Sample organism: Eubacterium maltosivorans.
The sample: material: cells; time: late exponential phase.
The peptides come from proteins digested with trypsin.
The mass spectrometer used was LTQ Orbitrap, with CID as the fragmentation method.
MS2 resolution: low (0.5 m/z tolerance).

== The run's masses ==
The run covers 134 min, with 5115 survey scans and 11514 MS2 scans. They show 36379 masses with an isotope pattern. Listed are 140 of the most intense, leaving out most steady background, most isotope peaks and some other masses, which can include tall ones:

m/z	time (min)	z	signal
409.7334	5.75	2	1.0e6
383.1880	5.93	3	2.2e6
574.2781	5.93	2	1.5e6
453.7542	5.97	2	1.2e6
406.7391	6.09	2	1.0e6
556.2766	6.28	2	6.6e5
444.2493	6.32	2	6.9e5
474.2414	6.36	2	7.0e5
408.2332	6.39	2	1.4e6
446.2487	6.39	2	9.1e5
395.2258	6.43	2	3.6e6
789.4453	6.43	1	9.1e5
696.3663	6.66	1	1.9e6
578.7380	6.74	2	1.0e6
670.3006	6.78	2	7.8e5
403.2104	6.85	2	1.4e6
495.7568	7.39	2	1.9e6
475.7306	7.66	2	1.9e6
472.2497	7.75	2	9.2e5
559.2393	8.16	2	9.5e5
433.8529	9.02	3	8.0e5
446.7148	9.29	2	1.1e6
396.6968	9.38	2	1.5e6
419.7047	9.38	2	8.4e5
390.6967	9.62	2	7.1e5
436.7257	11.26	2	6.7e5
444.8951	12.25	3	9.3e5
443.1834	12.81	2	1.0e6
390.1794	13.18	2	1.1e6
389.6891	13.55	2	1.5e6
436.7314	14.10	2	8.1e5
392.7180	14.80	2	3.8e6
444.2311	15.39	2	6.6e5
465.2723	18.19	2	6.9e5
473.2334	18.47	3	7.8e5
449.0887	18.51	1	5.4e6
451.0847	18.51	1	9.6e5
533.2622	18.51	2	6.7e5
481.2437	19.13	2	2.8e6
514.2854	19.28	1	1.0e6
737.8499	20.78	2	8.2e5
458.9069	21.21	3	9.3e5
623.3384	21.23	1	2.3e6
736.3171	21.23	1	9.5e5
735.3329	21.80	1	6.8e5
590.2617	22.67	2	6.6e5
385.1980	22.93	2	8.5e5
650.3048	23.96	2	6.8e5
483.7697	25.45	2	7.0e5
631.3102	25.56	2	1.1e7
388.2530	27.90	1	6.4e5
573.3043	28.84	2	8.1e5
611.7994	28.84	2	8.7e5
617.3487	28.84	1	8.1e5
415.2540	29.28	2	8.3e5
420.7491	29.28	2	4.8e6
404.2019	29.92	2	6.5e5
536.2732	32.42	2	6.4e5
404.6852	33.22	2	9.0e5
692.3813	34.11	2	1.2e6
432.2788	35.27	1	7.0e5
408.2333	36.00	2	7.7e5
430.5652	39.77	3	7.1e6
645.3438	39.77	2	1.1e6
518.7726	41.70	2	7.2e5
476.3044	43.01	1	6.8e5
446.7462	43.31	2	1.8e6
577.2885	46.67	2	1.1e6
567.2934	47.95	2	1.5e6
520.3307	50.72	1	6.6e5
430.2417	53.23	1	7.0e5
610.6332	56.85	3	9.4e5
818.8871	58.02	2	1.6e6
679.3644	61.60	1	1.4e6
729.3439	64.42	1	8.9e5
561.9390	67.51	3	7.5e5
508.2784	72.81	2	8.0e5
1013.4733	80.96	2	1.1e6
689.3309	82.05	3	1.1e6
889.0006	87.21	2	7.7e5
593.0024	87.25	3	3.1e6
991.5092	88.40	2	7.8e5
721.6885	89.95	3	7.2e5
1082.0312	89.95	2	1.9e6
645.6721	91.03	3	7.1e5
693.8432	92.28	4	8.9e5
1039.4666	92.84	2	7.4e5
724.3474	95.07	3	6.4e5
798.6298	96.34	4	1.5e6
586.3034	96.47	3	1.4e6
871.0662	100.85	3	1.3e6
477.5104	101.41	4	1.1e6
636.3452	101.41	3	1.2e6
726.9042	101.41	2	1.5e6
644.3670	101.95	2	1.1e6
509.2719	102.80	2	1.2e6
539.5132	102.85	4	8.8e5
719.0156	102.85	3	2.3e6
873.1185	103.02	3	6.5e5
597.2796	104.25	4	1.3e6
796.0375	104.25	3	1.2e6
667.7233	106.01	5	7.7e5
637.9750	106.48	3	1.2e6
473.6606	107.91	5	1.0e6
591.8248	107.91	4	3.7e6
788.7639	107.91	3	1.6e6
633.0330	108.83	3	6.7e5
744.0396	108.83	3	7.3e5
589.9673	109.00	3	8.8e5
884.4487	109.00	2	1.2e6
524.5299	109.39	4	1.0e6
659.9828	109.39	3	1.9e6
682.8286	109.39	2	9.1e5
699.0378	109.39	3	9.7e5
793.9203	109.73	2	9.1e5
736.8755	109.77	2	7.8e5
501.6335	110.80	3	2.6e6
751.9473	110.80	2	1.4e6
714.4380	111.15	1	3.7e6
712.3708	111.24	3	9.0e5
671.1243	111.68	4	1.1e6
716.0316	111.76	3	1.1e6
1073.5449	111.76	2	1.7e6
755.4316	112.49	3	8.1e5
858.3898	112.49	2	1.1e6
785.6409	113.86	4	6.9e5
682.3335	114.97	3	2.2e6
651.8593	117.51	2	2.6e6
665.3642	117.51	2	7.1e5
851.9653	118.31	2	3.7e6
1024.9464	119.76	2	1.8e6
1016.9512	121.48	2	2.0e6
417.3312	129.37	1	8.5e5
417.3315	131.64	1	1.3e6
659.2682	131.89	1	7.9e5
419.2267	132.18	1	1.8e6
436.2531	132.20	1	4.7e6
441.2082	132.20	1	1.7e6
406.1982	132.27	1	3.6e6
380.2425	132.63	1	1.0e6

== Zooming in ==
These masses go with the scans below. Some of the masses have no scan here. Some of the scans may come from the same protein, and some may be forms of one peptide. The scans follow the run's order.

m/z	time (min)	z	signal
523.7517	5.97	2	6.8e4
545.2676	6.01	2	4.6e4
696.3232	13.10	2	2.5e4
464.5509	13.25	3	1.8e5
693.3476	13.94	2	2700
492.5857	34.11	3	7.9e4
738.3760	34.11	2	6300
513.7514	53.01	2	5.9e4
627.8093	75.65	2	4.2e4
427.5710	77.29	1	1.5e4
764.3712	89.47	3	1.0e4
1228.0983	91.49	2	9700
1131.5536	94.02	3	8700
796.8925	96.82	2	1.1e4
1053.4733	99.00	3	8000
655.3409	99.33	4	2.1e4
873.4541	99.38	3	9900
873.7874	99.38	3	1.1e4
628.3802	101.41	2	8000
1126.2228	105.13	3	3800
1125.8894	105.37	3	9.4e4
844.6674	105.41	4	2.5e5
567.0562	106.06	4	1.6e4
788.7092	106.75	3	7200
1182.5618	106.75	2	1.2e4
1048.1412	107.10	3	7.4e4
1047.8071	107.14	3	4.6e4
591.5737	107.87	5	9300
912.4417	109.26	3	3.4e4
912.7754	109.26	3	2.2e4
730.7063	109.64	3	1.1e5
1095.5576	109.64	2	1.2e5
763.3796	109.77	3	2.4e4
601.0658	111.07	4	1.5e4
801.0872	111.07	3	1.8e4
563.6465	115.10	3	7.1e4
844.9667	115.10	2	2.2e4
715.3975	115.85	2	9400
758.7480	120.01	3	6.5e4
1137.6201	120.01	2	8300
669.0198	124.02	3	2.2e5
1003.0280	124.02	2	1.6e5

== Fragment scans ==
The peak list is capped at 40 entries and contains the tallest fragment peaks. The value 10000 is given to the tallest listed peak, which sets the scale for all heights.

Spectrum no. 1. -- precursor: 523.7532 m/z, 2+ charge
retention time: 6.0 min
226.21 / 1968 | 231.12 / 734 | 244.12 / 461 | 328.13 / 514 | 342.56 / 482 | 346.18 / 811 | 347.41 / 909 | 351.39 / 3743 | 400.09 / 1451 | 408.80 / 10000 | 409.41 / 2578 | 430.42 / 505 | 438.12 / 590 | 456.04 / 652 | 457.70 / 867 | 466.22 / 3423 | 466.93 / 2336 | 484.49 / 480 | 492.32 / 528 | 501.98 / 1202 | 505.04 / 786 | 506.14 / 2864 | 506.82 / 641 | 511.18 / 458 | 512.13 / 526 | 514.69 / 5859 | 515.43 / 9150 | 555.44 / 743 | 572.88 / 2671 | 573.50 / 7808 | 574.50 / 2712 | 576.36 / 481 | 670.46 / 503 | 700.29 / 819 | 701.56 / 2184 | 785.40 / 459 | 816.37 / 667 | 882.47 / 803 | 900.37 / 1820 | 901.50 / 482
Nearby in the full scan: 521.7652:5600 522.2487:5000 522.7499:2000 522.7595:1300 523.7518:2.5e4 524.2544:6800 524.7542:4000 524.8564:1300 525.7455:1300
Proposed peptide: DDDKPETVK (very strong, 99%)
Peaks accounted for:
y(3) +TVK 347.41
y(5) +PE 573.50
y(6) +K 701.56
y(6)++ 351.39
y(7) +D 816.37
y(7)++ 408.80
y(8)++ +D 466.22
b(2) +DD 231.12
b(3) +D 346.18
b(6) +KPE 700.29
b(8) +TV 900.37
y(5)-H2O 555.44
b(3)-H2O 328.13
b(8)-H2O 882.47
precursor-H2O++ 514.69
y(5) 13C 574.50
b(8) 13C 901.50

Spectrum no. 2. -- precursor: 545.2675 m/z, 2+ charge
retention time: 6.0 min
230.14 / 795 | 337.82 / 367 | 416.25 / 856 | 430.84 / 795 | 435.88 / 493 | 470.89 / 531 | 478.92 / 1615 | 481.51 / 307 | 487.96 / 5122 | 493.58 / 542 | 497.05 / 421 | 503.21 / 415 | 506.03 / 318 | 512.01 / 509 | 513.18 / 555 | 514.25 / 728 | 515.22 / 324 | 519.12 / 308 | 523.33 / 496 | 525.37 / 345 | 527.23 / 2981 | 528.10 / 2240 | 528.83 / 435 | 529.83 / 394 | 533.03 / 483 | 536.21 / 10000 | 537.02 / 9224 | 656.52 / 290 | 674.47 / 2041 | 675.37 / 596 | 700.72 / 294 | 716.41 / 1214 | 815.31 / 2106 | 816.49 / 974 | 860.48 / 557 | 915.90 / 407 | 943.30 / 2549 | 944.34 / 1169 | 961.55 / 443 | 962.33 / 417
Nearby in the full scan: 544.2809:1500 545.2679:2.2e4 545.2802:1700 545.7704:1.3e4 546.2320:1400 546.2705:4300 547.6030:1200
Proposed peptide: DNADHYVKK (very strong, 99%)
Peaks accounted for:
y(5) 674.47
y(5)++ 337.82
y(7) +AD 860.48
y(7)++ 430.84
y(8)++ +N 487.96
b(2) +DN 230.14
b(4) +AD 416.25
b(6) +HY 716.41
b(7) +V 815.31
b(8) +K 943.30
y(5)-H2O 656.52
y(8)-H2O++ 478.92
precursor-H2O++ 536.21
y(5) 13C 675.37
b(7) 13C 816.49
b(8) 13C 944.34

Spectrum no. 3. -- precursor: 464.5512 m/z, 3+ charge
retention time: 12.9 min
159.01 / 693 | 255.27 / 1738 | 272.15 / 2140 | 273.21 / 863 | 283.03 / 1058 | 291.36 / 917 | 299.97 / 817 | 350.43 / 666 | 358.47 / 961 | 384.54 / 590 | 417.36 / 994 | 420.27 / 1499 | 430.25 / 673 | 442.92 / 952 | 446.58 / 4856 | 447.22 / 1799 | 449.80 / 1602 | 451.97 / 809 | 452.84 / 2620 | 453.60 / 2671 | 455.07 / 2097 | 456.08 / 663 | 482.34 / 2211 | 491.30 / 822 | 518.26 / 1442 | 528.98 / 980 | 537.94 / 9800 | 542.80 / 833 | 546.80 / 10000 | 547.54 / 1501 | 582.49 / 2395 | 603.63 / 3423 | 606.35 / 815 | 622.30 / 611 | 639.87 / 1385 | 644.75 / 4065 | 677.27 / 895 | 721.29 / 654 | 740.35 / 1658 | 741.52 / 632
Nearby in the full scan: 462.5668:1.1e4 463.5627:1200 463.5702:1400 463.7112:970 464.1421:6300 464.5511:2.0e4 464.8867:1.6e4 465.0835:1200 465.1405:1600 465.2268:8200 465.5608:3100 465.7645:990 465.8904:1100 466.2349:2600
Proposed peptide: WIENKDDAEGSK (very strong, 99%)
Peaks accounted for:
y(3) +GSK 291.36
y(4) +E 420.27
y(5) +A 491.30
y(6) +D 606.35
y(7) +D 721.29
y(9)++ +NK 482.34
y(10)++ +E 546.80
y(11)++ +I 603.63
y(10)-H2O++ 537.94
b(6)-H2O++ 384.54
a(2) or b(4)++ 272.15

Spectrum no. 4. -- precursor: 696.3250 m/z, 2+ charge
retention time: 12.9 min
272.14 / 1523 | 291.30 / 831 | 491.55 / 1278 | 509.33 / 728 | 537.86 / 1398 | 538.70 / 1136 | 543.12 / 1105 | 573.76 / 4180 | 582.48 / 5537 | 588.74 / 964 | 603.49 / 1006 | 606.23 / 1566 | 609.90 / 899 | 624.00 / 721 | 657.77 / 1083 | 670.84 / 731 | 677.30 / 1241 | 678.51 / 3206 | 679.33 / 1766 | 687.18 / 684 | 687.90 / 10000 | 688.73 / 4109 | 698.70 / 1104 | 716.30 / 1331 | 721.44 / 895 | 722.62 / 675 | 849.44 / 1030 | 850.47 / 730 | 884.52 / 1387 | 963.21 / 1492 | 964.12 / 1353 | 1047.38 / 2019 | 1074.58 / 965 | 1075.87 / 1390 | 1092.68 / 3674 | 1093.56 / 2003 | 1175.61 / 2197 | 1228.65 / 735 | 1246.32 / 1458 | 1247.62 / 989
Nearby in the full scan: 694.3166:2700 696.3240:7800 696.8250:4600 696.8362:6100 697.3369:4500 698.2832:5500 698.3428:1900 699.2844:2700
The same neutral mass as scan 3, in a different charge state and at about the same time. Recurring here: that scan's y(3), y(6), y(7) and y(11)++.
Proposed peptide: WIENKDDAEGSK (very strong, 99%)
Peaks accounted for:
y(3) +GSK 291.30
y(6) +DAE 606.23
y(7) +D 721.44
y(8) +K 849.44
y(9) +N 963.21
y(10) +E 1092.68
y(11)++ +I 603.49
b(4) 543.12
y(10)-H2O++ 537.86
b(11)-NH3 1228.65
a(2) 272.14
precursor-H2O++ 687.18
y(10) 13C 1093.56

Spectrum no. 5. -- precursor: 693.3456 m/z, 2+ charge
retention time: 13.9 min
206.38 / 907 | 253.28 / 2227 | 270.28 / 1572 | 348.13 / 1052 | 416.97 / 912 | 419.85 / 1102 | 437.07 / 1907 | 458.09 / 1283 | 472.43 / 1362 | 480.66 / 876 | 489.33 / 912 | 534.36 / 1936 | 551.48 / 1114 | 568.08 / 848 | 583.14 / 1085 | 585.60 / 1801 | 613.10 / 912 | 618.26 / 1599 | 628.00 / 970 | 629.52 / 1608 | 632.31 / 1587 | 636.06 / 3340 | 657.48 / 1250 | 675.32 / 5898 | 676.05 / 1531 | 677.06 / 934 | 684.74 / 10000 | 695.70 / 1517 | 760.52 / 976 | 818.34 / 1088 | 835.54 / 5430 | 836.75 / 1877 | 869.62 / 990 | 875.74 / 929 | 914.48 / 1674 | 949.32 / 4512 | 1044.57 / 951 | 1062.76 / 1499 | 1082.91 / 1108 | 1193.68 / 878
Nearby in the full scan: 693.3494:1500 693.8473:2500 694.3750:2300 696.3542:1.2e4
Proposed peptide: DHALNPEHPVTR (very strong, 99%)
Peaks accounted for:
y(4) 472.43
y(7) +PEH 835.54
y(8) +N 949.32
y(9) +L 1062.76
y(11)++ +HA 636.06
b(2) +DH 253.28
b(4) +AL 437.07
b(5) +N 551.48
b(8) +PEH 914.48
b(8)++ 458.09
y(9)-H2O 1044.57
b(5)-NH3 534.36
b(7)-NH3 760.52
b(11)-H2O 1193.68
precursor-H2O++ 684.74

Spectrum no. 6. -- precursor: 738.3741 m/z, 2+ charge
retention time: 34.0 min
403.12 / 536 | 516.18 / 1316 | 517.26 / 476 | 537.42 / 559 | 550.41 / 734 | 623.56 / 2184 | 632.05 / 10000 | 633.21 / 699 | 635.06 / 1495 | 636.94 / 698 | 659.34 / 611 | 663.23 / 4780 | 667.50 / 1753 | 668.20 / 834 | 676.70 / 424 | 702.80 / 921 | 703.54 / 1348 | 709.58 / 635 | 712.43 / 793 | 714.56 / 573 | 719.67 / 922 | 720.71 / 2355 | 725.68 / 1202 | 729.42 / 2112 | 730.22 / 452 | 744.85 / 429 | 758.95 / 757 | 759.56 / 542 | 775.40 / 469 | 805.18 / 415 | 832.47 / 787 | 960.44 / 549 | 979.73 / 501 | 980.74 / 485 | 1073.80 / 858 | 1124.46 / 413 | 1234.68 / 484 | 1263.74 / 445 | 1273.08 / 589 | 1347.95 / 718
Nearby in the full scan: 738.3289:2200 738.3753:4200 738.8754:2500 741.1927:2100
Proposed peptide: AAAPEGFDSIKANGK (very strong, 99%)
Peaks accounted for:
y(8) 832.47
y(9) +F 979.73
y(12)++ +PEG 632.05
y(13)++ +A 667.50
y(14)++ +A 702.80
b(8) 759.56
precursor-H2O++ 729.42

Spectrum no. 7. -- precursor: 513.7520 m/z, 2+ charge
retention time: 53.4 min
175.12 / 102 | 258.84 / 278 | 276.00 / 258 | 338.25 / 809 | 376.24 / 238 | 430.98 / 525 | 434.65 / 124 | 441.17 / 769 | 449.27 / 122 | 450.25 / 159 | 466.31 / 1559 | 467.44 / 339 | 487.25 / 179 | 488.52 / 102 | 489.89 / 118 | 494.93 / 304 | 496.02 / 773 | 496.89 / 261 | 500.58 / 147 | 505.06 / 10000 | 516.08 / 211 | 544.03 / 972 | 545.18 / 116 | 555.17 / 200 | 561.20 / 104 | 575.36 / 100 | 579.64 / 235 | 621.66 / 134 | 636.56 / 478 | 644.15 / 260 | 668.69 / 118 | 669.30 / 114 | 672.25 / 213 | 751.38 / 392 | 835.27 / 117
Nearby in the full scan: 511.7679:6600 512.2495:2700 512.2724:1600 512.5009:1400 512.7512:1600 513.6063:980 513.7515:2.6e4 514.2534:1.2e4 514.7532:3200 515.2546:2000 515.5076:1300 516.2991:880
Proposed peptide: QFDGLQYR (very strong, 99%)
Peaks accounted for:
y(2) +YR 338.25
y(3) +Q 466.31
y(5) +GL 636.56
y(6) +D 751.38
y(6)++ 376.24
b(2) +QF 276.00
b(6)-NH3 672.25
precursor-H2O++ 505.06
y(3) 13C 467.44

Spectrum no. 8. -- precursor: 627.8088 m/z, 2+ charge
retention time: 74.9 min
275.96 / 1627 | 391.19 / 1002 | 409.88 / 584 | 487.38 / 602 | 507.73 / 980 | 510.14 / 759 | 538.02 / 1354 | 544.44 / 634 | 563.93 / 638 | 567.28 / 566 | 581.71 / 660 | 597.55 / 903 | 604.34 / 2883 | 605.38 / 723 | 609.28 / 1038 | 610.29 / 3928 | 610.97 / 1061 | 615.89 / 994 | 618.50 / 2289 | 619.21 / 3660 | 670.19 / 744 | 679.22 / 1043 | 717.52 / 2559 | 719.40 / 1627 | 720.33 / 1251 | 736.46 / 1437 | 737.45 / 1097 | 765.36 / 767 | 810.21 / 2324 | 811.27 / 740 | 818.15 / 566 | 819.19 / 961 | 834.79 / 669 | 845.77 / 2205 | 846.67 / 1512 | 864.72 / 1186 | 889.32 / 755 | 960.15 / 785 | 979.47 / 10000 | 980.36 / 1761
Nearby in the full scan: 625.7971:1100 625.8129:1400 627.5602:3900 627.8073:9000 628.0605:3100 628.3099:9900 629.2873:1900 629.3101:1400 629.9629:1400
Proposed peptide: FQDFINSEVR (very strong, 99%)
Peaks accounted for:
y(5) 604.34
y(6) +I 717.52
y(7) +F 864.72
y(8) +D 979.47
b(2) +FQ 275.96
b(3) +D 391.19
b(4) +F 538.02
b(6) +IN 765.36
a(4) 510.14
precursor-H2O++ 619.21
y(5) 13C 605.38
y(8) 13C 980.36

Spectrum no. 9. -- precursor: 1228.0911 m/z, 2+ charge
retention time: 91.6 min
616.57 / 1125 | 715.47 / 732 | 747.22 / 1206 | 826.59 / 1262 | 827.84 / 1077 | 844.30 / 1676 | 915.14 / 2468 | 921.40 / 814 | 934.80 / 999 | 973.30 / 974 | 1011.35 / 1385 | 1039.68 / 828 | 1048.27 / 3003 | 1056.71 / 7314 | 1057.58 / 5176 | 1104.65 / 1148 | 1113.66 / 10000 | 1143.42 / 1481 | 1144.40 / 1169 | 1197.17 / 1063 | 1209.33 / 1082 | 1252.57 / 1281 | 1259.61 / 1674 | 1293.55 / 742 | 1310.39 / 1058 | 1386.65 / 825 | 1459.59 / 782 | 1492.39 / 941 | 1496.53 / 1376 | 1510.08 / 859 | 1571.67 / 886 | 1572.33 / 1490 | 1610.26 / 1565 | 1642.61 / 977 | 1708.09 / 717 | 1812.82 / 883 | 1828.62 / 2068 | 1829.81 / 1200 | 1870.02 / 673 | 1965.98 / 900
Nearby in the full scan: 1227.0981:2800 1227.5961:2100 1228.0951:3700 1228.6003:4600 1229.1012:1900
Proposed peptide: VEIPADWANAQDEAVEVKDEPK picked at isotope +2 (moderate, 65%) / VEIPADWAN(+0.98)AQDEAVEVKDEPK picked at isotope +1 (very weak, 20%)
Peaks accounted for under the best match:
y(6) 715.47
y(7) +E 844.30
y(10) +EAV 1143.42
y(12) +QD 1386.65
y(14) +NA 1571.67
y(15) +A 1642.61
y(16) +W 1828.62
y(16)++ 915.14
y(19)++ +PAD 1056.71
b(12) 1310.39
b(18) 1965.98
b(12)-NH3 1293.55
b(14)-H2O 1492.39
y(10) 13C 1144.40
y(16) 13C 1829.81

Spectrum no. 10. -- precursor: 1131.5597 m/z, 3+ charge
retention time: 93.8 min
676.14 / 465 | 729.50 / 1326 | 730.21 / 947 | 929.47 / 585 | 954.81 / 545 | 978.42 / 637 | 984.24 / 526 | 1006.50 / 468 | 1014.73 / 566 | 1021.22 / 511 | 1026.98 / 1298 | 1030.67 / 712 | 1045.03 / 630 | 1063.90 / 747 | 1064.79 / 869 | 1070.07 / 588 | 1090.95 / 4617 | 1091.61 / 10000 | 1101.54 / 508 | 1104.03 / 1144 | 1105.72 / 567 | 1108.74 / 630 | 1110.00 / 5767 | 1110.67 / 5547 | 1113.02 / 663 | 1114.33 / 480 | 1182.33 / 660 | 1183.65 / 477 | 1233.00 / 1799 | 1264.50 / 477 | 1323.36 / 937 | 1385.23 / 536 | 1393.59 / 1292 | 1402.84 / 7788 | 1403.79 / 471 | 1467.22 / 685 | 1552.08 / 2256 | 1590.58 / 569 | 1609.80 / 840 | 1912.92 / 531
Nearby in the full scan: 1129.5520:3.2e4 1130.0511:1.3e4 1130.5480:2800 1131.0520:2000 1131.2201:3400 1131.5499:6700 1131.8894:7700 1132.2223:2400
Proposed peptide: ALEM(+15.99)KPLETQEN(+0.98)QVANWEYATTVPVKDDR (very weak, 25%) / ALEM(+15.99)KPLETQENQ(+0.98)VANWEYATTVPVKDDR (very weak, 20%) / ALEM(+15.99)KPLETQ(+0.98)ENQVANWEYATTVPVKDDR (very weak, 20%) / ALEM(+15.99)KPLETQENQVAN(+0.98)WEYATTVPVKDDR (very weak, 15%)
Peaks accounted for under the best match:
y(6) 729.50
y(8) +TV 929.47
y(9) +T 1030.67
y(10) +A 1101.54
y(11) +Y 1264.50
y(12) +E 1393.59
y(24)++ 1402.84
y(25)++ +K 1467.22
y(25)+++ 978.42
b(20)++ 1182.33
b(27)++ 1552.08
b(28)++ +D 1609.80
y(18)-H2O++ 1045.03
b(18)++ or y(27)-NH3+++ 1064.79
y(19)-H2O++ or y(19)-NH3++ 1110.00
y(21)++ or b(21)++ 1233.00

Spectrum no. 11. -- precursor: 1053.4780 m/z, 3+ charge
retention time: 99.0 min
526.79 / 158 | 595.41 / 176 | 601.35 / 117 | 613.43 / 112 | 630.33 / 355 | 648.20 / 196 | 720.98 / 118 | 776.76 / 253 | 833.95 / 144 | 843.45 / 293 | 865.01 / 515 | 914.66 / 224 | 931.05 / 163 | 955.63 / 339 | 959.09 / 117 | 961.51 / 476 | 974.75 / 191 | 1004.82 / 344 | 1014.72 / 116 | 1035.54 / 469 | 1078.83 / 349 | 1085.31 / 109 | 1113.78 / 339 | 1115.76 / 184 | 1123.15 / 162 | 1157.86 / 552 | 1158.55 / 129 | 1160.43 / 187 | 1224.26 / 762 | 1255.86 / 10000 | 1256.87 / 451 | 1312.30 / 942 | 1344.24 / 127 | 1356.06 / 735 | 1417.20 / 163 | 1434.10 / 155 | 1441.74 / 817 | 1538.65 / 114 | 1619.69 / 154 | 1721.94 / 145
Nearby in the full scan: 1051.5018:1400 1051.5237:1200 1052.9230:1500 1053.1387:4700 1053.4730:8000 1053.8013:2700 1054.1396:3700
Proposed peptide: FEGNSIPVSAFVDNEDGTYM(+15.99)AGSSAYEKR picked at isotope +1 (moderate, 80%) / FEGNSIPVSAFVDN(+0.98)EDGTYM(+15.99)AGSSAYEKR (very weak, 10%)
Peaks accounted for under the best match:
y(14)++ 776.76
y(17)++ +DNE 955.63
y(18)++ +V 1004.82
y(19)++ +F 1078.83
y(21)++ +SA 1157.86
y(23)++ +PV 1255.86
y(24)++ +I 1312.30
y(25)++ +S 1356.06
b(6)-H2O 630.33

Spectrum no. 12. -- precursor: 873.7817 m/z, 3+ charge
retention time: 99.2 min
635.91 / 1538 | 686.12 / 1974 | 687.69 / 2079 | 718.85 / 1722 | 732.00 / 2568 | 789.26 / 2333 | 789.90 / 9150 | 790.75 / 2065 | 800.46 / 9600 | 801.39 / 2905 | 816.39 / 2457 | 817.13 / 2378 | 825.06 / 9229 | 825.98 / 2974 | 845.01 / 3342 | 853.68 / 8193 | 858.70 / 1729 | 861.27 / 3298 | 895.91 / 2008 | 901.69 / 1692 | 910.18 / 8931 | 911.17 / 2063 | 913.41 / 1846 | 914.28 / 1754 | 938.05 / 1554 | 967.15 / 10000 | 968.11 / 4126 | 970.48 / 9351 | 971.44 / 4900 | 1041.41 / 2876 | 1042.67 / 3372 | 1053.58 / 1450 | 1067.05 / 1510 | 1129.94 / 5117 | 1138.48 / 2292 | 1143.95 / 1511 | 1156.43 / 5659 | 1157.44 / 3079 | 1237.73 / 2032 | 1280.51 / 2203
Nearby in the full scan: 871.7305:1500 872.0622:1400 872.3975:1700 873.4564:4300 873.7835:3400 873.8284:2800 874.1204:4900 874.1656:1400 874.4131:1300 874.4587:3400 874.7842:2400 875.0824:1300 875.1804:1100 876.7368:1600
Proposed peptide: KGDKIVNMN(+0.98)YEAVDAGINPDILTK (very weak, 30%) / KGDKIVN(+0.98)MNYEAVDAGINPDILTK (very weak, 30%) / KGDKIVNMNYEAVDAGINPDILTK picked at isotope +1 (very weak, 15%) / KGDKIVNMNYEAVDAGIN(+0.98)PDILTK (very weak, 5%)
Peaks accounted for under the best match:
y(6) 686.12
y(7) +N 800.46
y(8) +I 913.41
y(9) +G 970.48
y(10) +A 1041.41
y(11) +D 1156.43
b(14)++ 789.90
b(16)++ +AG 853.68
b(17)++ +I 910.18
b(18)++ +N 967.15
b(21)++ +PDI 1129.94
y(11)-H2O 1138.48
b(15)-H2O++ 816.39
b(16)-H2O++ 845.01
y(7) 13C 801.39
y(9) 13C 971.44
y(11) 13C 1157.44

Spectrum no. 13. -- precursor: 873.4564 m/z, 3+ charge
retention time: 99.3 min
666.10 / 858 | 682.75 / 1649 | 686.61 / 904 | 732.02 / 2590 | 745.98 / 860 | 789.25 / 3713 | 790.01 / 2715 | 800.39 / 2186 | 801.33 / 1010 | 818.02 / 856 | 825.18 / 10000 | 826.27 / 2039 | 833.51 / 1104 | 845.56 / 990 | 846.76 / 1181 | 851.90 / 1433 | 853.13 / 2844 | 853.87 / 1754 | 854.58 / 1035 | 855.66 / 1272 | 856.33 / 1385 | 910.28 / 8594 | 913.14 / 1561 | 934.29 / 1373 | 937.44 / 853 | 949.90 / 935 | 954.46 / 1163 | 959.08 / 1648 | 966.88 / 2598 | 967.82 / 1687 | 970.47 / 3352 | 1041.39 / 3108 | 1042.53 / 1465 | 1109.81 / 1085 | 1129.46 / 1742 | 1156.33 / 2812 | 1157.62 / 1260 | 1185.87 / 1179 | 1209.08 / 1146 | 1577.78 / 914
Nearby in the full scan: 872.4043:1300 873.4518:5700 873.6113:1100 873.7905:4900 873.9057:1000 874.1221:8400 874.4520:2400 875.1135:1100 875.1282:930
Proposed peptide: KGDKIVNMNYEAVDAGINPDILTK (strong, 90%)
Peaks accounted for:
y(7) 800.39
y(8) +I 913.14
y(9) +G 970.47
y(10) +A 1041.39
y(11) +D 1156.33
b(12)++ 682.75
b(13)++ +V 732.02
b(14) +D 1577.78
b(14)++ 789.25
b(15)++ +A 825.18
b(16)++ +G 853.13
b(17)++ +I 910.28
b(18)++ +N 966.88
b(21)++ +PDI 1129.46
b(22)++ +L 1185.87
y(7) 13C 801.33
y(10) 13C 1042.53

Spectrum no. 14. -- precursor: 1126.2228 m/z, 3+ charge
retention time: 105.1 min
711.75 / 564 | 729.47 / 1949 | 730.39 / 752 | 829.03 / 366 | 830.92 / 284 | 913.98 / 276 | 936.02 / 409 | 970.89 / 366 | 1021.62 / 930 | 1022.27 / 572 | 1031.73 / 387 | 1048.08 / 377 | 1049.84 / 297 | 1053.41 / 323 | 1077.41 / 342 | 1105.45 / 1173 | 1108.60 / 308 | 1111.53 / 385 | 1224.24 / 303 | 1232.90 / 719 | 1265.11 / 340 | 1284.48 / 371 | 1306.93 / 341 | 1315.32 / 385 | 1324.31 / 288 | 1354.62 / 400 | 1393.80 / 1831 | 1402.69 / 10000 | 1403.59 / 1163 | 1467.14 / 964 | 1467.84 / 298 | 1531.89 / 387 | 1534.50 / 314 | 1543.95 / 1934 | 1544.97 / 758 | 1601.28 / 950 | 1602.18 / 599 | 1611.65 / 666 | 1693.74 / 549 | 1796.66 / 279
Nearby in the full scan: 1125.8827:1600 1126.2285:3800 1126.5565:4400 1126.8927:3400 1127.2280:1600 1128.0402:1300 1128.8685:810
Proposed peptide: ALEMKPLETQENQVANWEYATTVPVKDDR picked at isotope +1 (strong, 85%)
Peaks accounted for:
y(6) 729.47
y(12) 1393.80
y(14) +NW 1693.74
y(18)++ 1053.41
y(21)++ +TQE 1232.90
y(26)++ 1531.89
y(26)+++ 1021.62
b(14) 1611.65
b(23)++ 1324.31
b(27)++ 1543.95
b(28)++ +D 1601.28
b(23)-H2O++ 1315.32
y(6) 13C 730.39

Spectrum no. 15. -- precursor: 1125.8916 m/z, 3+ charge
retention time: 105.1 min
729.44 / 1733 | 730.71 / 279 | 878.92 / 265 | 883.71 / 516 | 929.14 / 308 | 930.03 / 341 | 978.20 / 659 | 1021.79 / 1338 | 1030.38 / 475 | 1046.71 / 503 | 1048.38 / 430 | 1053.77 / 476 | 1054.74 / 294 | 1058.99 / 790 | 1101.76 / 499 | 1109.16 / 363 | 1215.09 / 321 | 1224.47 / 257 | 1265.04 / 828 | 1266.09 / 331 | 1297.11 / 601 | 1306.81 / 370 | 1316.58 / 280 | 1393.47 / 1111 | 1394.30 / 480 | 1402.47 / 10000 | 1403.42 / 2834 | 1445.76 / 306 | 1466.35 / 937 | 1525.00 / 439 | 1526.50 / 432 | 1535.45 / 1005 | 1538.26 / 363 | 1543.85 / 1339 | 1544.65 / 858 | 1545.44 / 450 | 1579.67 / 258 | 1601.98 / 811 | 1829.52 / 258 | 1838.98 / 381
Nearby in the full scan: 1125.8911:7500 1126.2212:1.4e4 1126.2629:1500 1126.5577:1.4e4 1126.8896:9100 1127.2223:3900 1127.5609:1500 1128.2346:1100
Proposed peptide: ALEMKPLETQENQVANWEYATTVPVKDDR (strong, 90%)
Peaks accounted for:
y(6) 729.44
y(10) 1101.76
y(13) +WEY 1579.67
y(18)++ 1053.77
y(22)++ 1297.11
y(24)++ +PL 1402.47
y(25)++ +K 1466.35
y(26)+++ +M 1021.79
b(27)++ 1543.85
y(19)-H2O++ 1109.16
b(21)-H2O++ 1215.09
y(24)-H2O++ or y(12) 1393.47

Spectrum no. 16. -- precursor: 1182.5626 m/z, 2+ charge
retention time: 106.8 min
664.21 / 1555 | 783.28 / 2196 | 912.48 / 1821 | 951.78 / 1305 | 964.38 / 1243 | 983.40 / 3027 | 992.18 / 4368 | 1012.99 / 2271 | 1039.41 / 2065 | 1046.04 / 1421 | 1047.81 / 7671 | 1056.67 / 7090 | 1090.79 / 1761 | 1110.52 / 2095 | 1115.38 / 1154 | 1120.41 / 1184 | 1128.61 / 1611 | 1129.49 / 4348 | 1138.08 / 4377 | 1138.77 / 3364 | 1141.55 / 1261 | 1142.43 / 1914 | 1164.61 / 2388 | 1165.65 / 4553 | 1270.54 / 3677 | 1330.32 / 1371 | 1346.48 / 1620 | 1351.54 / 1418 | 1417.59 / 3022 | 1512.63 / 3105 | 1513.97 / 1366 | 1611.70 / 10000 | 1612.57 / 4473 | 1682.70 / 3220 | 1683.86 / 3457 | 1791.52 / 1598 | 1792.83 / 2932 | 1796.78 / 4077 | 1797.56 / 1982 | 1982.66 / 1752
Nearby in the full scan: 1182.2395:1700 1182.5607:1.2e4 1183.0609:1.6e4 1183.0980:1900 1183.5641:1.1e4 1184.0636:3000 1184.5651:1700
Proposed peptide: ALEMKPLETQENQVANWEYA (very strong, 99%)
Peaks accounted for:
y(11) 1351.54
y(18)++ 1090.79
b(7) 783.28
b(8) +E 912.48
b(10) +TQ 1141.55
b(11) +E 1270.54
b(13) +NQ 1512.63
b(14) +V 1611.70
b(15) +A 1682.70
b(16) +N 1796.78
b(17)++ +W 992.18
b(18)++ +E 1056.67
y(5)-H2O 664.21
b(19)++ or y(19)-H2O++ 1138.08
b(14) 13C 1612.57
b(15) 13C 1683.86

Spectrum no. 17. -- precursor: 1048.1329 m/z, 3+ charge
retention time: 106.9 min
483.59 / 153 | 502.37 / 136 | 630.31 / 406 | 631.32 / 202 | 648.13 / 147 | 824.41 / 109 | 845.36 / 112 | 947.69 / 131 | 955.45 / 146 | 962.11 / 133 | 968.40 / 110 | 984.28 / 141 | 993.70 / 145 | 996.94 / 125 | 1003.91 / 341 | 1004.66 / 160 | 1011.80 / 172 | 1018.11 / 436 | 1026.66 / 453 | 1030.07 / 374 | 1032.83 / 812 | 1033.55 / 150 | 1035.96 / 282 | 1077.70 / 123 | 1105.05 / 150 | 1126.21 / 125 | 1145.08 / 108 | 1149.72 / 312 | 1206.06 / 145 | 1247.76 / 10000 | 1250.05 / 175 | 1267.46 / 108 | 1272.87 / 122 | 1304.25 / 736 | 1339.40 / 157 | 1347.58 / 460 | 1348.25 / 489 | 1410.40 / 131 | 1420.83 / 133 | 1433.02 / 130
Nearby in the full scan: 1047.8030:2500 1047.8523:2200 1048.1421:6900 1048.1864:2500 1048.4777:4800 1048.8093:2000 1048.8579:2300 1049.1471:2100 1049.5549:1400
Proposed peptide: FEGNSIPVSAFVDNEDGTYMAGSSAYEKR picked at isotope +1 (weak, 55%) / FEGN(+0.98)SIPVSAFVDNEDGTYMAGSSAYEKR (very weak, 20%)
Peaks accounted for under the best match:
y(23)++ 1247.76
y(24)++ +I 1304.25
y(25)++ +S 1347.58
b(6)-H2O 630.31

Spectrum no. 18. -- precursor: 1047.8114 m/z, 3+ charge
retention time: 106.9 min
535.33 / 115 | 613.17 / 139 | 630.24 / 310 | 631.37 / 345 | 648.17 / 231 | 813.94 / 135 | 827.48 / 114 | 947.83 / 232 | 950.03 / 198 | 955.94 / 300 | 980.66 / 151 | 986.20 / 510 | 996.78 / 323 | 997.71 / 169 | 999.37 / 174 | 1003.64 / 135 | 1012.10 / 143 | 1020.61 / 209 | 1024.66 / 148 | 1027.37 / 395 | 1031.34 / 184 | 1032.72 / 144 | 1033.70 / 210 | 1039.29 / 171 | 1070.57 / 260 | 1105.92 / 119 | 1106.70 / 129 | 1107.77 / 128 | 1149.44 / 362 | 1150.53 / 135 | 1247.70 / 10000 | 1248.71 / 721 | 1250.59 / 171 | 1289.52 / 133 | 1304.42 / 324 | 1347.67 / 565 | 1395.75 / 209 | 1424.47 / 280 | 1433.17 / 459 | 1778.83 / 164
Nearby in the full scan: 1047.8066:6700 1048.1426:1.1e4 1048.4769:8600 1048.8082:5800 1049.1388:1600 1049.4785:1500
Proposed peptide: FEGNSIPVSAFVDNEDGTYMAGSSAYEKR (strong, 90%)
Peaks accounted for:
y(17)++ 947.83
y(18)++ +V 996.78
y(19)++ +F 1070.57
y(23)++ 1247.70
y(24)++ +I 1304.42
y(25)++ +S 1347.67
y(27)++ +GN 1433.17
y(27)+++ 955.94
b(6) 648.17
y(26)-H2O++ 1395.75
b(6)-H2O 630.24

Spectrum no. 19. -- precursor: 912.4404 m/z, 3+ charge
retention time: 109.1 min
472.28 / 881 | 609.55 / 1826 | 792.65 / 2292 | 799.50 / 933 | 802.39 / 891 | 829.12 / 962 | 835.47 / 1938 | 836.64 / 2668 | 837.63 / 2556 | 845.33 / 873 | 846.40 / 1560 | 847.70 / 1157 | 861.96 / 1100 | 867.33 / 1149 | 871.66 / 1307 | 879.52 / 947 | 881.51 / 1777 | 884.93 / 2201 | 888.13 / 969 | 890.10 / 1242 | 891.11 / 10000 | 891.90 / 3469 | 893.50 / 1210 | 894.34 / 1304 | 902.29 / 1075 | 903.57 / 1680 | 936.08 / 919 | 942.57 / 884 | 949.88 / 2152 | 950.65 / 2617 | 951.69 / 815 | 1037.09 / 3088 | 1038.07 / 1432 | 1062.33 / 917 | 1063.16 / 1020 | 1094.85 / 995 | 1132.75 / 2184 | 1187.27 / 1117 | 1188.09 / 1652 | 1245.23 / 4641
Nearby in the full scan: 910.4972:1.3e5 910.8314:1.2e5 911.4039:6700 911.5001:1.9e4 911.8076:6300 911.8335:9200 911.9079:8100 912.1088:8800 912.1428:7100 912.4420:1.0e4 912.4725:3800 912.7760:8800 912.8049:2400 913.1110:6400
Against scan 5, the neutral mass is about 1349.62 Da heavier. The peaks in common include scan 5's y(4) and y(7). Moved by the same mass, divided by the ion's charge: scan 5's b(8)++ to 1132.75 (b(19)++ here).
Proposed peptide: M(+15.99)VDWDAIQAFRDHALN(+0.98)PEHPVTR (weak, 60%) / M(+15.99)VDWDAIQ(+0.98)AFRDHALNPEHPVTR (very weak, 25%)
Peaks accounted for under the best match:
y(4) 472.28
y(5) +H 609.55
y(7) +PE 835.47
y(8) +N(+0.98) 950.65
y(18)++ 1037.09
y(19)++ +D 1094.85
y(21)++ +DW 1245.23
b(7) 847.70
b(15)++ 893.50
b(19)++ 1132.75
y(8) 13C 951.69

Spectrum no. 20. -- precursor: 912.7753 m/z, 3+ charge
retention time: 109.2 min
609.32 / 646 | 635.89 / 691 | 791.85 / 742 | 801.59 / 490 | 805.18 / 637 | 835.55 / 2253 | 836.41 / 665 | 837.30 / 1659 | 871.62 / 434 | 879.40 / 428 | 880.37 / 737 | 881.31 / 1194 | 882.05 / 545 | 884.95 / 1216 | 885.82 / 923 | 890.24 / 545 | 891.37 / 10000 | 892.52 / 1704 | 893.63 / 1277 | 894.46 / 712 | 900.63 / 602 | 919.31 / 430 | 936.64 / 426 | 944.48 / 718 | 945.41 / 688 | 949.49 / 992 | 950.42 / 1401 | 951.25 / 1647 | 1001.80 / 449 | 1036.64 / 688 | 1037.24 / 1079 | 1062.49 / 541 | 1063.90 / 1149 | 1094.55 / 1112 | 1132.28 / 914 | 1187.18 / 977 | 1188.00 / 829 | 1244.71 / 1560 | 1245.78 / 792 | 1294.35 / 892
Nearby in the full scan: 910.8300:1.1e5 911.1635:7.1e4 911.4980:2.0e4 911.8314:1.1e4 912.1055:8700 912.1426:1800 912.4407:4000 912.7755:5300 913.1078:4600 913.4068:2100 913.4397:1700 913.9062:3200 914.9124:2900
Proposed peptide: M(+15.99)VDWDAIQAFRDHALNPEHPVTR picked at isotope +2 (very strong, 98%)
Peaks accounted for:
y(5) 609.32
y(7) +PE 835.55
y(8) +N 949.49
y(9) +L 1062.49
y(11)++ +HA 635.89
y(15)++ 880.37
y(16)++ +Q 944.48
y(18)++ +AI 1036.64
y(19)++ +D 1094.55
y(20)++ +W 1187.18
y(21)++ +D 1244.71
y(22)++ +V 1294.35
b(13)++ 801.59
b(14)++ +A 837.30
b(16)++ +LN 950.42
b(18)++ +PE 1063.90
b(19)++ +H 1132.28
y(15)-H2O++ 871.62
y(7) 13C 836.41

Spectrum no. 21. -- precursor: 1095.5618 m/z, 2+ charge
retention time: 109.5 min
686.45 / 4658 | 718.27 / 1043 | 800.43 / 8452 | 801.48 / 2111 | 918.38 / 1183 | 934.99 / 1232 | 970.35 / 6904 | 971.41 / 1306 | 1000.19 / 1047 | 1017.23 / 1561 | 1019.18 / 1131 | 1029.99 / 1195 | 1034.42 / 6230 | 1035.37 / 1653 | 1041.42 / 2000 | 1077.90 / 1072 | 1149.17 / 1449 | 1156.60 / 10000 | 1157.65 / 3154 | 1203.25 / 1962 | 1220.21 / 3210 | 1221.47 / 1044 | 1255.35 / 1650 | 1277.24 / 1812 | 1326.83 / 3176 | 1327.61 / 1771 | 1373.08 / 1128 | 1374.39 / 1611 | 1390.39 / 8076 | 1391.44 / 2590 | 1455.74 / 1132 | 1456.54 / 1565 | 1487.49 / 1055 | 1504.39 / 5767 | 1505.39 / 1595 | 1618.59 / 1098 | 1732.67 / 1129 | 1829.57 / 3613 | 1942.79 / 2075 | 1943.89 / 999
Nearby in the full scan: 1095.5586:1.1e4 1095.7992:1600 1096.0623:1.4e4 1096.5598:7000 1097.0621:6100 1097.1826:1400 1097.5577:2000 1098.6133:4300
Compared with scan 13, this peptide measures about 428.24 Da lighter. The peaks in common include scan 13's y(7), y(9), y(10) and y(11). Moved by the same mass: that scan's b(14) to 1149.17 (b(10) here).
Proposed peptide: IVNMNYEAVDAGINPDILTK (very strong, 99%)
Peaks accounted for:
y(6) 686.45
y(7) +N 800.43
y(9) +GI 970.35
y(10) +A 1041.42
y(11) +D 1156.60
y(12) +V 1255.35
y(13) +A 1326.83
y(14) +E 1455.74
y(15) +Y 1618.59
y(16) +N 1732.67
b(8) 934.99
b(9) +V 1034.42
b(10) +D 1149.17
b(11) +A 1220.21
b(12) +G 1277.24
b(13) +I 1390.39
b(14) +N 1504.39
b(17) +PDI 1829.57
b(18) +L 1942.79
y(19)-H2O++ 1029.99
b(6)-NH3 718.27
b(8)-NH3 918.38
b(9)-NH3 1017.23
b(11)-NH3 1203.25
b(14)-NH3 1487.49
y(7) 13C 801.48
y(9) 13C 971.41
b(9) 13C 1035.37
y(11) 13C 1157.65
b(13) 13C 1391.44
b(14) 13C 1505.39
b(18) 13C 1943.89

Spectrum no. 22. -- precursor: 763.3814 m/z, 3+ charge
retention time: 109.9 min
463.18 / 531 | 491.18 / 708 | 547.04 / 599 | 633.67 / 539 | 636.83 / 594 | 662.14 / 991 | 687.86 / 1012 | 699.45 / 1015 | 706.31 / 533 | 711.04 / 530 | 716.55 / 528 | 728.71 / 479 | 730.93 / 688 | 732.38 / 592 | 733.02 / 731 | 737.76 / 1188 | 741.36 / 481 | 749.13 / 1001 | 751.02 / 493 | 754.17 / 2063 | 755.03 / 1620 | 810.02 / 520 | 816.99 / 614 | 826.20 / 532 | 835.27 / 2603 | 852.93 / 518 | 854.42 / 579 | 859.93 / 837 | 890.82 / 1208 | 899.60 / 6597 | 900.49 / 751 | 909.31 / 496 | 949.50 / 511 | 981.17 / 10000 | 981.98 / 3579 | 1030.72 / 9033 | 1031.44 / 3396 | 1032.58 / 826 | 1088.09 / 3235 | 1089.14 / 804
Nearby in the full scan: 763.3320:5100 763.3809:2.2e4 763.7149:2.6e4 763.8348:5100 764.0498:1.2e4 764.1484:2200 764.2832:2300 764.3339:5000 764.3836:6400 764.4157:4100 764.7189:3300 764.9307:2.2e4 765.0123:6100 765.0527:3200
Proposed peptide: IDVYEEESAPLVGYYDKLGK (strong, 90%)
Peaks accounted for:
y(12)++ 662.14
y(15)++ +EES 835.27
y(16)++ +E 899.60
y(17)++ +Y 981.17
y(18)++ +V 1030.72
y(19)++ +D 1088.09
b(4) 491.18
b(6) +EE 749.13

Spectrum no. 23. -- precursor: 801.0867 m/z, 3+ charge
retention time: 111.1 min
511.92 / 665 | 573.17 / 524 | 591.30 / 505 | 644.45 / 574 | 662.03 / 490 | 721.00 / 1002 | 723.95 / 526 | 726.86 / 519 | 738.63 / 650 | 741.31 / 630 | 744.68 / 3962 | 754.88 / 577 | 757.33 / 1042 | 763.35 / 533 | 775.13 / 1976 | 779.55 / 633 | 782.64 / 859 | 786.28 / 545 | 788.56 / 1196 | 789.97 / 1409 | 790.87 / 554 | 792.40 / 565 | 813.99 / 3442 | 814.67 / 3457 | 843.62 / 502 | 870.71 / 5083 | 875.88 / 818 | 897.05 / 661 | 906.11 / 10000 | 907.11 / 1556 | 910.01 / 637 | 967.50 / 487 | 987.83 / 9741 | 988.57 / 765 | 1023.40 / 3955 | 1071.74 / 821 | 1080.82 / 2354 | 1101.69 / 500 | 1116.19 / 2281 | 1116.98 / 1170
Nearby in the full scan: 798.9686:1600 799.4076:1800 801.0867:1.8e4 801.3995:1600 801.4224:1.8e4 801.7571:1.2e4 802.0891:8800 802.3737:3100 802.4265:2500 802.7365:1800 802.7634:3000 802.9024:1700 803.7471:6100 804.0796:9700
Proposed peptide: GIADAYAIPHISTGDLFRENLK (strong, 90%)
Peaks accounted for:
y(14)++ 813.99
y(15)++ +I 870.71
y(16)++ +A 906.11
y(17)++ +Y 987.83
y(18)++ +A 1023.40
y(19)++ +D 1080.82
y(19)+++ 721.00
y(20)++ +A 1116.19
y(20)+++ 744.68
b(6) 591.30
y(6)-H2O 788.56
b(6)-H2O 573.17
b(7)-H2O 644.45
b(8)-H2O 757.33
b(20)++ or y(19)-H2O++ 1071.74

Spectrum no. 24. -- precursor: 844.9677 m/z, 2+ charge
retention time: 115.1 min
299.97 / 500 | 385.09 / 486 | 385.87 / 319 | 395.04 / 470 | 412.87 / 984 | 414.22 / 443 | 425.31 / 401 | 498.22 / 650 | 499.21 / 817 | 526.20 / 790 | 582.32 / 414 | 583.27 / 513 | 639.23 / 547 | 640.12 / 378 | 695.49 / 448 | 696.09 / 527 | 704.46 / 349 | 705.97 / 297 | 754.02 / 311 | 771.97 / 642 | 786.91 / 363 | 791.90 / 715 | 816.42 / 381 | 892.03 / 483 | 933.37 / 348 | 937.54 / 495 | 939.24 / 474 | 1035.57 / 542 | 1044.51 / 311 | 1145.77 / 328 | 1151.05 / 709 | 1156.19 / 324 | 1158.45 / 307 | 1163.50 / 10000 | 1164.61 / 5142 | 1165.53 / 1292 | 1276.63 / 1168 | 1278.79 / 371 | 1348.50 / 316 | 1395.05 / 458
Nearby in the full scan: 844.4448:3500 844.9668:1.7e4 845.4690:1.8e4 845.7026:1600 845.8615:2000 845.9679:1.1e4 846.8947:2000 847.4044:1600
Proposed peptide: LADIIPIDDAVKFMK (strong, 90%)
Peaks accounted for:
y(10) 1163.50
y(10)++ 582.32
y(11) +I 1276.63
y(12)++ +I 695.49
b(3) +LAD 299.97
b(5) +II 526.20
b(4)-H2O 395.04
a(4) 385.09
a(5) 498.22
y(10) 13C 1164.61

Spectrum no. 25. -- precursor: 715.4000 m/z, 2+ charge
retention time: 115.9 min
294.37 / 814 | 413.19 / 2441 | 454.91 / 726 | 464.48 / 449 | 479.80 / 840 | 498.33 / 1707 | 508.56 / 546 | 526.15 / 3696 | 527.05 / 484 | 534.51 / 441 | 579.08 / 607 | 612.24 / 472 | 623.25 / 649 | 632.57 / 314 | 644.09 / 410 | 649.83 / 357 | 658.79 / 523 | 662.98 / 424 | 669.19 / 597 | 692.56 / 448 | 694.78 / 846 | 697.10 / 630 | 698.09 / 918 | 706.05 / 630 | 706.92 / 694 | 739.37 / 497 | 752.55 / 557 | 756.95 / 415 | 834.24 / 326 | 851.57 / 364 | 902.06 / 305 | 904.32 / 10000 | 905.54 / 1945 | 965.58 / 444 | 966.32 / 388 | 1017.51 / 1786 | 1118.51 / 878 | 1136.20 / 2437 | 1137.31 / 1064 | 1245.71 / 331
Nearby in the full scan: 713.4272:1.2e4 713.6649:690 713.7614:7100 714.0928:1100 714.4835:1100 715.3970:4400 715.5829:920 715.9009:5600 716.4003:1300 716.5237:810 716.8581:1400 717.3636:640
Relative to scan 24, the neutral mass is about 259.14 Da lighter. The peaks in common include that scan's b(5). Shifted by that mass: scan 24's y(10) to 904.32 (y(8) here), y(11) to 1017.51 (y(9) here).
Proposed peptide: LADIIPIDDAVKF (very strong, 99%)
Peaks accounted for:
y(5) 579.08
y(8) +PID 904.32
y(9) +I 1017.51
y(11) +DI 1245.71
y(12)++ +A 658.79
b(4) 413.19
b(5) +I 526.15
b(6) +P 623.25
b(8) +ID 851.57
b(9) +D 966.32
b(11)-H2O 1118.51
a(5) 498.33
b(5) 13C 527.05

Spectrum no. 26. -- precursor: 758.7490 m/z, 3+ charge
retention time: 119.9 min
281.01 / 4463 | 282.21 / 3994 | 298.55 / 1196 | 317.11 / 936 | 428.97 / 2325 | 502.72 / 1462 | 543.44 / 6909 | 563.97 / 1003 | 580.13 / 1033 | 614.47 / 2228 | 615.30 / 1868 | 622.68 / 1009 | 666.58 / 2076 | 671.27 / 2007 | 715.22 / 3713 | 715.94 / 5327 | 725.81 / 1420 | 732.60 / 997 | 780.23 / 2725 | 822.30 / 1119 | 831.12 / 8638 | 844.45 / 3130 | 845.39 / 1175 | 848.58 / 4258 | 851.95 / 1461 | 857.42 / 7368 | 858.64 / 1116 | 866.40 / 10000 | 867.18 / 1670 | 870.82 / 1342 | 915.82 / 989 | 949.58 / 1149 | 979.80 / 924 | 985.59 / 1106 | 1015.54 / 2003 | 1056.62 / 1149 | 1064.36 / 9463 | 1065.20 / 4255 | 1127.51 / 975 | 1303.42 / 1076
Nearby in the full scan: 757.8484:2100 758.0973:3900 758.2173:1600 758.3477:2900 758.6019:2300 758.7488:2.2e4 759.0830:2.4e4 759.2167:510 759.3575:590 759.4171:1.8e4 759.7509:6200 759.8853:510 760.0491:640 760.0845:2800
Proposed peptide: IRETIANYLTAIAETAPEAVK (strong, 90%)
Peaks accounted for:
y(3) +AVK 317.11
y(5) +PE 543.44
y(6) +A 614.47
y(7) +T 715.22
y(8) +E 844.45
b(13)++ 715.94
b(15)++ +ET 831.12
b(16)++ +A 866.40
b(18)++ +PE 979.80
b(20)++ +AV 1064.36
b(6)-H2O 666.58
b(9)-H2O 1056.62
b(16)-H2O++ 857.42
y(8) 13C 845.39

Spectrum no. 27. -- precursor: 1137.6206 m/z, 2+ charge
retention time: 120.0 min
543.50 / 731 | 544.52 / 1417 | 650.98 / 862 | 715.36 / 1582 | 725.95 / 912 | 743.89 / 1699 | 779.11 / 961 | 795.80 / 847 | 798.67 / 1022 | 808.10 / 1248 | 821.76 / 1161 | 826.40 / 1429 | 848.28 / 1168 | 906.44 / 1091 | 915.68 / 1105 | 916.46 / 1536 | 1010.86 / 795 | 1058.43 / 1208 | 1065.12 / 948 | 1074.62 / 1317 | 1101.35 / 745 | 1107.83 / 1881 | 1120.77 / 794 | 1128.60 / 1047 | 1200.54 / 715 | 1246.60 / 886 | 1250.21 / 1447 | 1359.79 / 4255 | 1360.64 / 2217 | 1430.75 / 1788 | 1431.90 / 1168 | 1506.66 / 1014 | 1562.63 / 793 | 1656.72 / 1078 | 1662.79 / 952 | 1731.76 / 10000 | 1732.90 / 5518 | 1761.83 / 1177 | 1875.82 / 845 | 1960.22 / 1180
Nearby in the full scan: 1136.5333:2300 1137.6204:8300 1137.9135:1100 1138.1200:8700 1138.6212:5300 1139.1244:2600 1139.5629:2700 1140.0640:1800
Proposed peptide: IRETIANYLTAIAETAPEAVK (strong, 90%)
Peaks accounted for:
y(5) 543.50
y(7) +TA 715.36
y(9) +AE 915.68
y(12) +TAI 1200.54
y(15)++ +NYL 795.80
y(18) +TIA 1875.82
b(7) 798.67
b(9) +YL 1074.62
b(11) +TA 1246.60
b(12) +I 1359.79
b(13) +A 1430.75
b(16) +ETA 1731.76
y(8)-H2O 826.40
y(10)-H2O 1010.86
precursor-H2O++ 1128.60
b(12) 13C 1360.64
b(13) 13C 1431.90
b(16) 13C 1732.90

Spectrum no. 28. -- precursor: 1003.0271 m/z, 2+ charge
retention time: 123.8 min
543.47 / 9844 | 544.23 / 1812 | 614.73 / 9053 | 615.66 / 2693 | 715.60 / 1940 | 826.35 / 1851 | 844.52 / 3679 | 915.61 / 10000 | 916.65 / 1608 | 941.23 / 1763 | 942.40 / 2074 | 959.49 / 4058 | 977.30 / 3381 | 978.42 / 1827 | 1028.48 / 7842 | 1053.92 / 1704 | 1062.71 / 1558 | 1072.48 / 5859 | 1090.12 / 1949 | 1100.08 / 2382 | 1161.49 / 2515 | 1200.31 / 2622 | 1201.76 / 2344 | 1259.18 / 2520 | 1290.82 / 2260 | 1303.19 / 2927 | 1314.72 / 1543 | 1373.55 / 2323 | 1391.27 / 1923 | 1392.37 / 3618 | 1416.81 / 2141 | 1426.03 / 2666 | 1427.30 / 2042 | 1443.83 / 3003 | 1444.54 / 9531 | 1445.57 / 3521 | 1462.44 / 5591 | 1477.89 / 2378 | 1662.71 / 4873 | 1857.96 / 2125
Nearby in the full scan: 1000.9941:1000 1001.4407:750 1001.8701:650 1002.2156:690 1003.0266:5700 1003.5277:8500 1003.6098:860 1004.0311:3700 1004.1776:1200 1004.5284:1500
Against scan 26, this peptide measures about 269.19 Da lighter. Recurring here: scan 26's y(5), y(6), y(7) and y(8).
Proposed peptide: ETIANYLTAIAETAPEAVK (strong, 90%)
Peaks accounted for:
y(5) 543.47
y(6) +A 614.73
y(7) +T 715.60
y(8) +E 844.52
y(9) +A 915.61
y(10) +I 1028.48
b(11) 1161.49
b(12) +E 1290.82
y(18)-H2O 1857.96
b(9)-H2O 959.49
a(10) 1062.71
y(6) 13C 615.66
y(9) 13C 916.65

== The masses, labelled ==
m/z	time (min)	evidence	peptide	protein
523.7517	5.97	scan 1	DDDKPETVK	adk
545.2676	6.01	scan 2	DNADHYVKK	nifJ
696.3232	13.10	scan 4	WIENKDDAEGSK	nifJ
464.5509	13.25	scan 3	WIENKDDAEGSK	nifJ
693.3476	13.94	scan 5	DHALNPEHPVTR	nifJ
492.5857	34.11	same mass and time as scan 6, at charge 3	AAAPEGFDSIKANGK	nifJ
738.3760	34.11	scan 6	AAAPEGFDSIKANGK	nifJ
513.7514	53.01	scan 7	QFDGLQYR	nifJ
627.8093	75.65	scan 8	FQDFINSEVR	nifJ
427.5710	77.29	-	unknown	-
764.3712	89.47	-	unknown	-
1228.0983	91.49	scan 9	VEIPADWANAQDEAVEVKDEPK picked at isotope +2 (uncertain)	nifJ
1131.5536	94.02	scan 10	ALEM(+15.99)KPLETQEN(+0.98)QVANWEYATTVPVKDDR (only a guess)	nifJ, if the peptide is right
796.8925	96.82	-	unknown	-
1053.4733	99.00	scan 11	FEGNSIPVSAFVDNEDGTYM(+15.99)AGSSAYEKR picked at isotope +1 (uncertain)	nifJ
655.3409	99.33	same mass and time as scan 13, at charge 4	KGDKIVNMNYEAVDAGINPDILTK	nifJ
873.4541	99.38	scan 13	KGDKIVNMNYEAVDAGINPDILTK	nifJ
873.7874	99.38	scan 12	KGDKIVNMN(+0.98)YEAVDAGINPDILTK (only a guess)	nifJ, if the peptide is right
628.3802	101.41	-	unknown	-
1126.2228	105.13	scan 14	ALEMKPLETQENQVANWEYATTVPVKDDR picked at isotope +1	nifJ
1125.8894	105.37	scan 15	ALEMKPLETQENQVANWEYATTVPVKDDR	nifJ
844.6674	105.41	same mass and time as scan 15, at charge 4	ALEMKPLETQENQVANWEYATTVPVKDDR	nifJ
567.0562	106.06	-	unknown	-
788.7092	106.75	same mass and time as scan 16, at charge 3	ALEMKPLETQENQVANWEYA	nifJ
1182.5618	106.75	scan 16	ALEMKPLETQENQVANWEYA	nifJ
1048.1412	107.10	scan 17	FEGNSIPVSAFVDNEDGTYMAGSSAYEKR picked at isotope +1 (uncertain)	nifJ, if the peptide is right
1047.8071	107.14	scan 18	FEGNSIPVSAFVDNEDGTYMAGSSAYEKR	nifJ
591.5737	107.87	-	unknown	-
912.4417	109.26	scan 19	M(+15.99)VDWDAIQAFRDHALN(+0.98)PEHPVTR (site uncertain)	nifJ
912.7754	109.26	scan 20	M(+15.99)VDWDAIQAFRDHALNPEHPVTR picked at isotope +2	nifJ
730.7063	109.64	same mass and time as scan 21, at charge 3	IVNMNYEAVDAGINPDILTK	nifJ
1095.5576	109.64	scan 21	IVNMNYEAVDAGINPDILTK	nifJ
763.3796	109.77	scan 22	IDVYEEESAPLVGYYDKLGK	adk
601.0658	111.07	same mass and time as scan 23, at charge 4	GIADAYAIPHISTGDLFRENLK	adk
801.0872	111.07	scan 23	GIADAYAIPHISTGDLFRENLK	adk
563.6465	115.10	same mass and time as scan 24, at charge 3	LADIIPIDDAVKFMK	nifJ
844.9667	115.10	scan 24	LADIIPIDDAVKFMK	nifJ
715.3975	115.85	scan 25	LADIIPIDDAVKF	nifJ
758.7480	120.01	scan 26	IRETIANYLTAIAETAPEAVK	nifJ
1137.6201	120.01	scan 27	IRETIANYLTAIAETAPEAVK	nifJ
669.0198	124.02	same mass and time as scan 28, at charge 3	ETIANYLTAIAETAPEAVK	nifJ
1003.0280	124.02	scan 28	ETIANYLTAIAETAPEAVK	nifJ

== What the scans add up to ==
- Scans 1, 22 and 23: 3 peptides of Adenylate kinase (adk, A0A4P9C836). These scans cover residues 19-40, 161-169 and 172-191 of its 216 residues.
- Scans 2, 3, 4, 5, 6, 7, 8, 9, 11, 13, 14, 15, 16, 18, 19, 20, 21, 24, 25, 26, 27 and 28: 17 peptides of Pyruvate:ferredoxin oxidoreductase (nifJ, A0A4P9C5U9). These scans cover residues 194-216, 568-582, 592-637, 649-677, 717-739, 763-791, 887-907, 913-924, 953-961 and 1131-1140 of its 1178 residues. Scans 10, 12 and 17 may belong here too.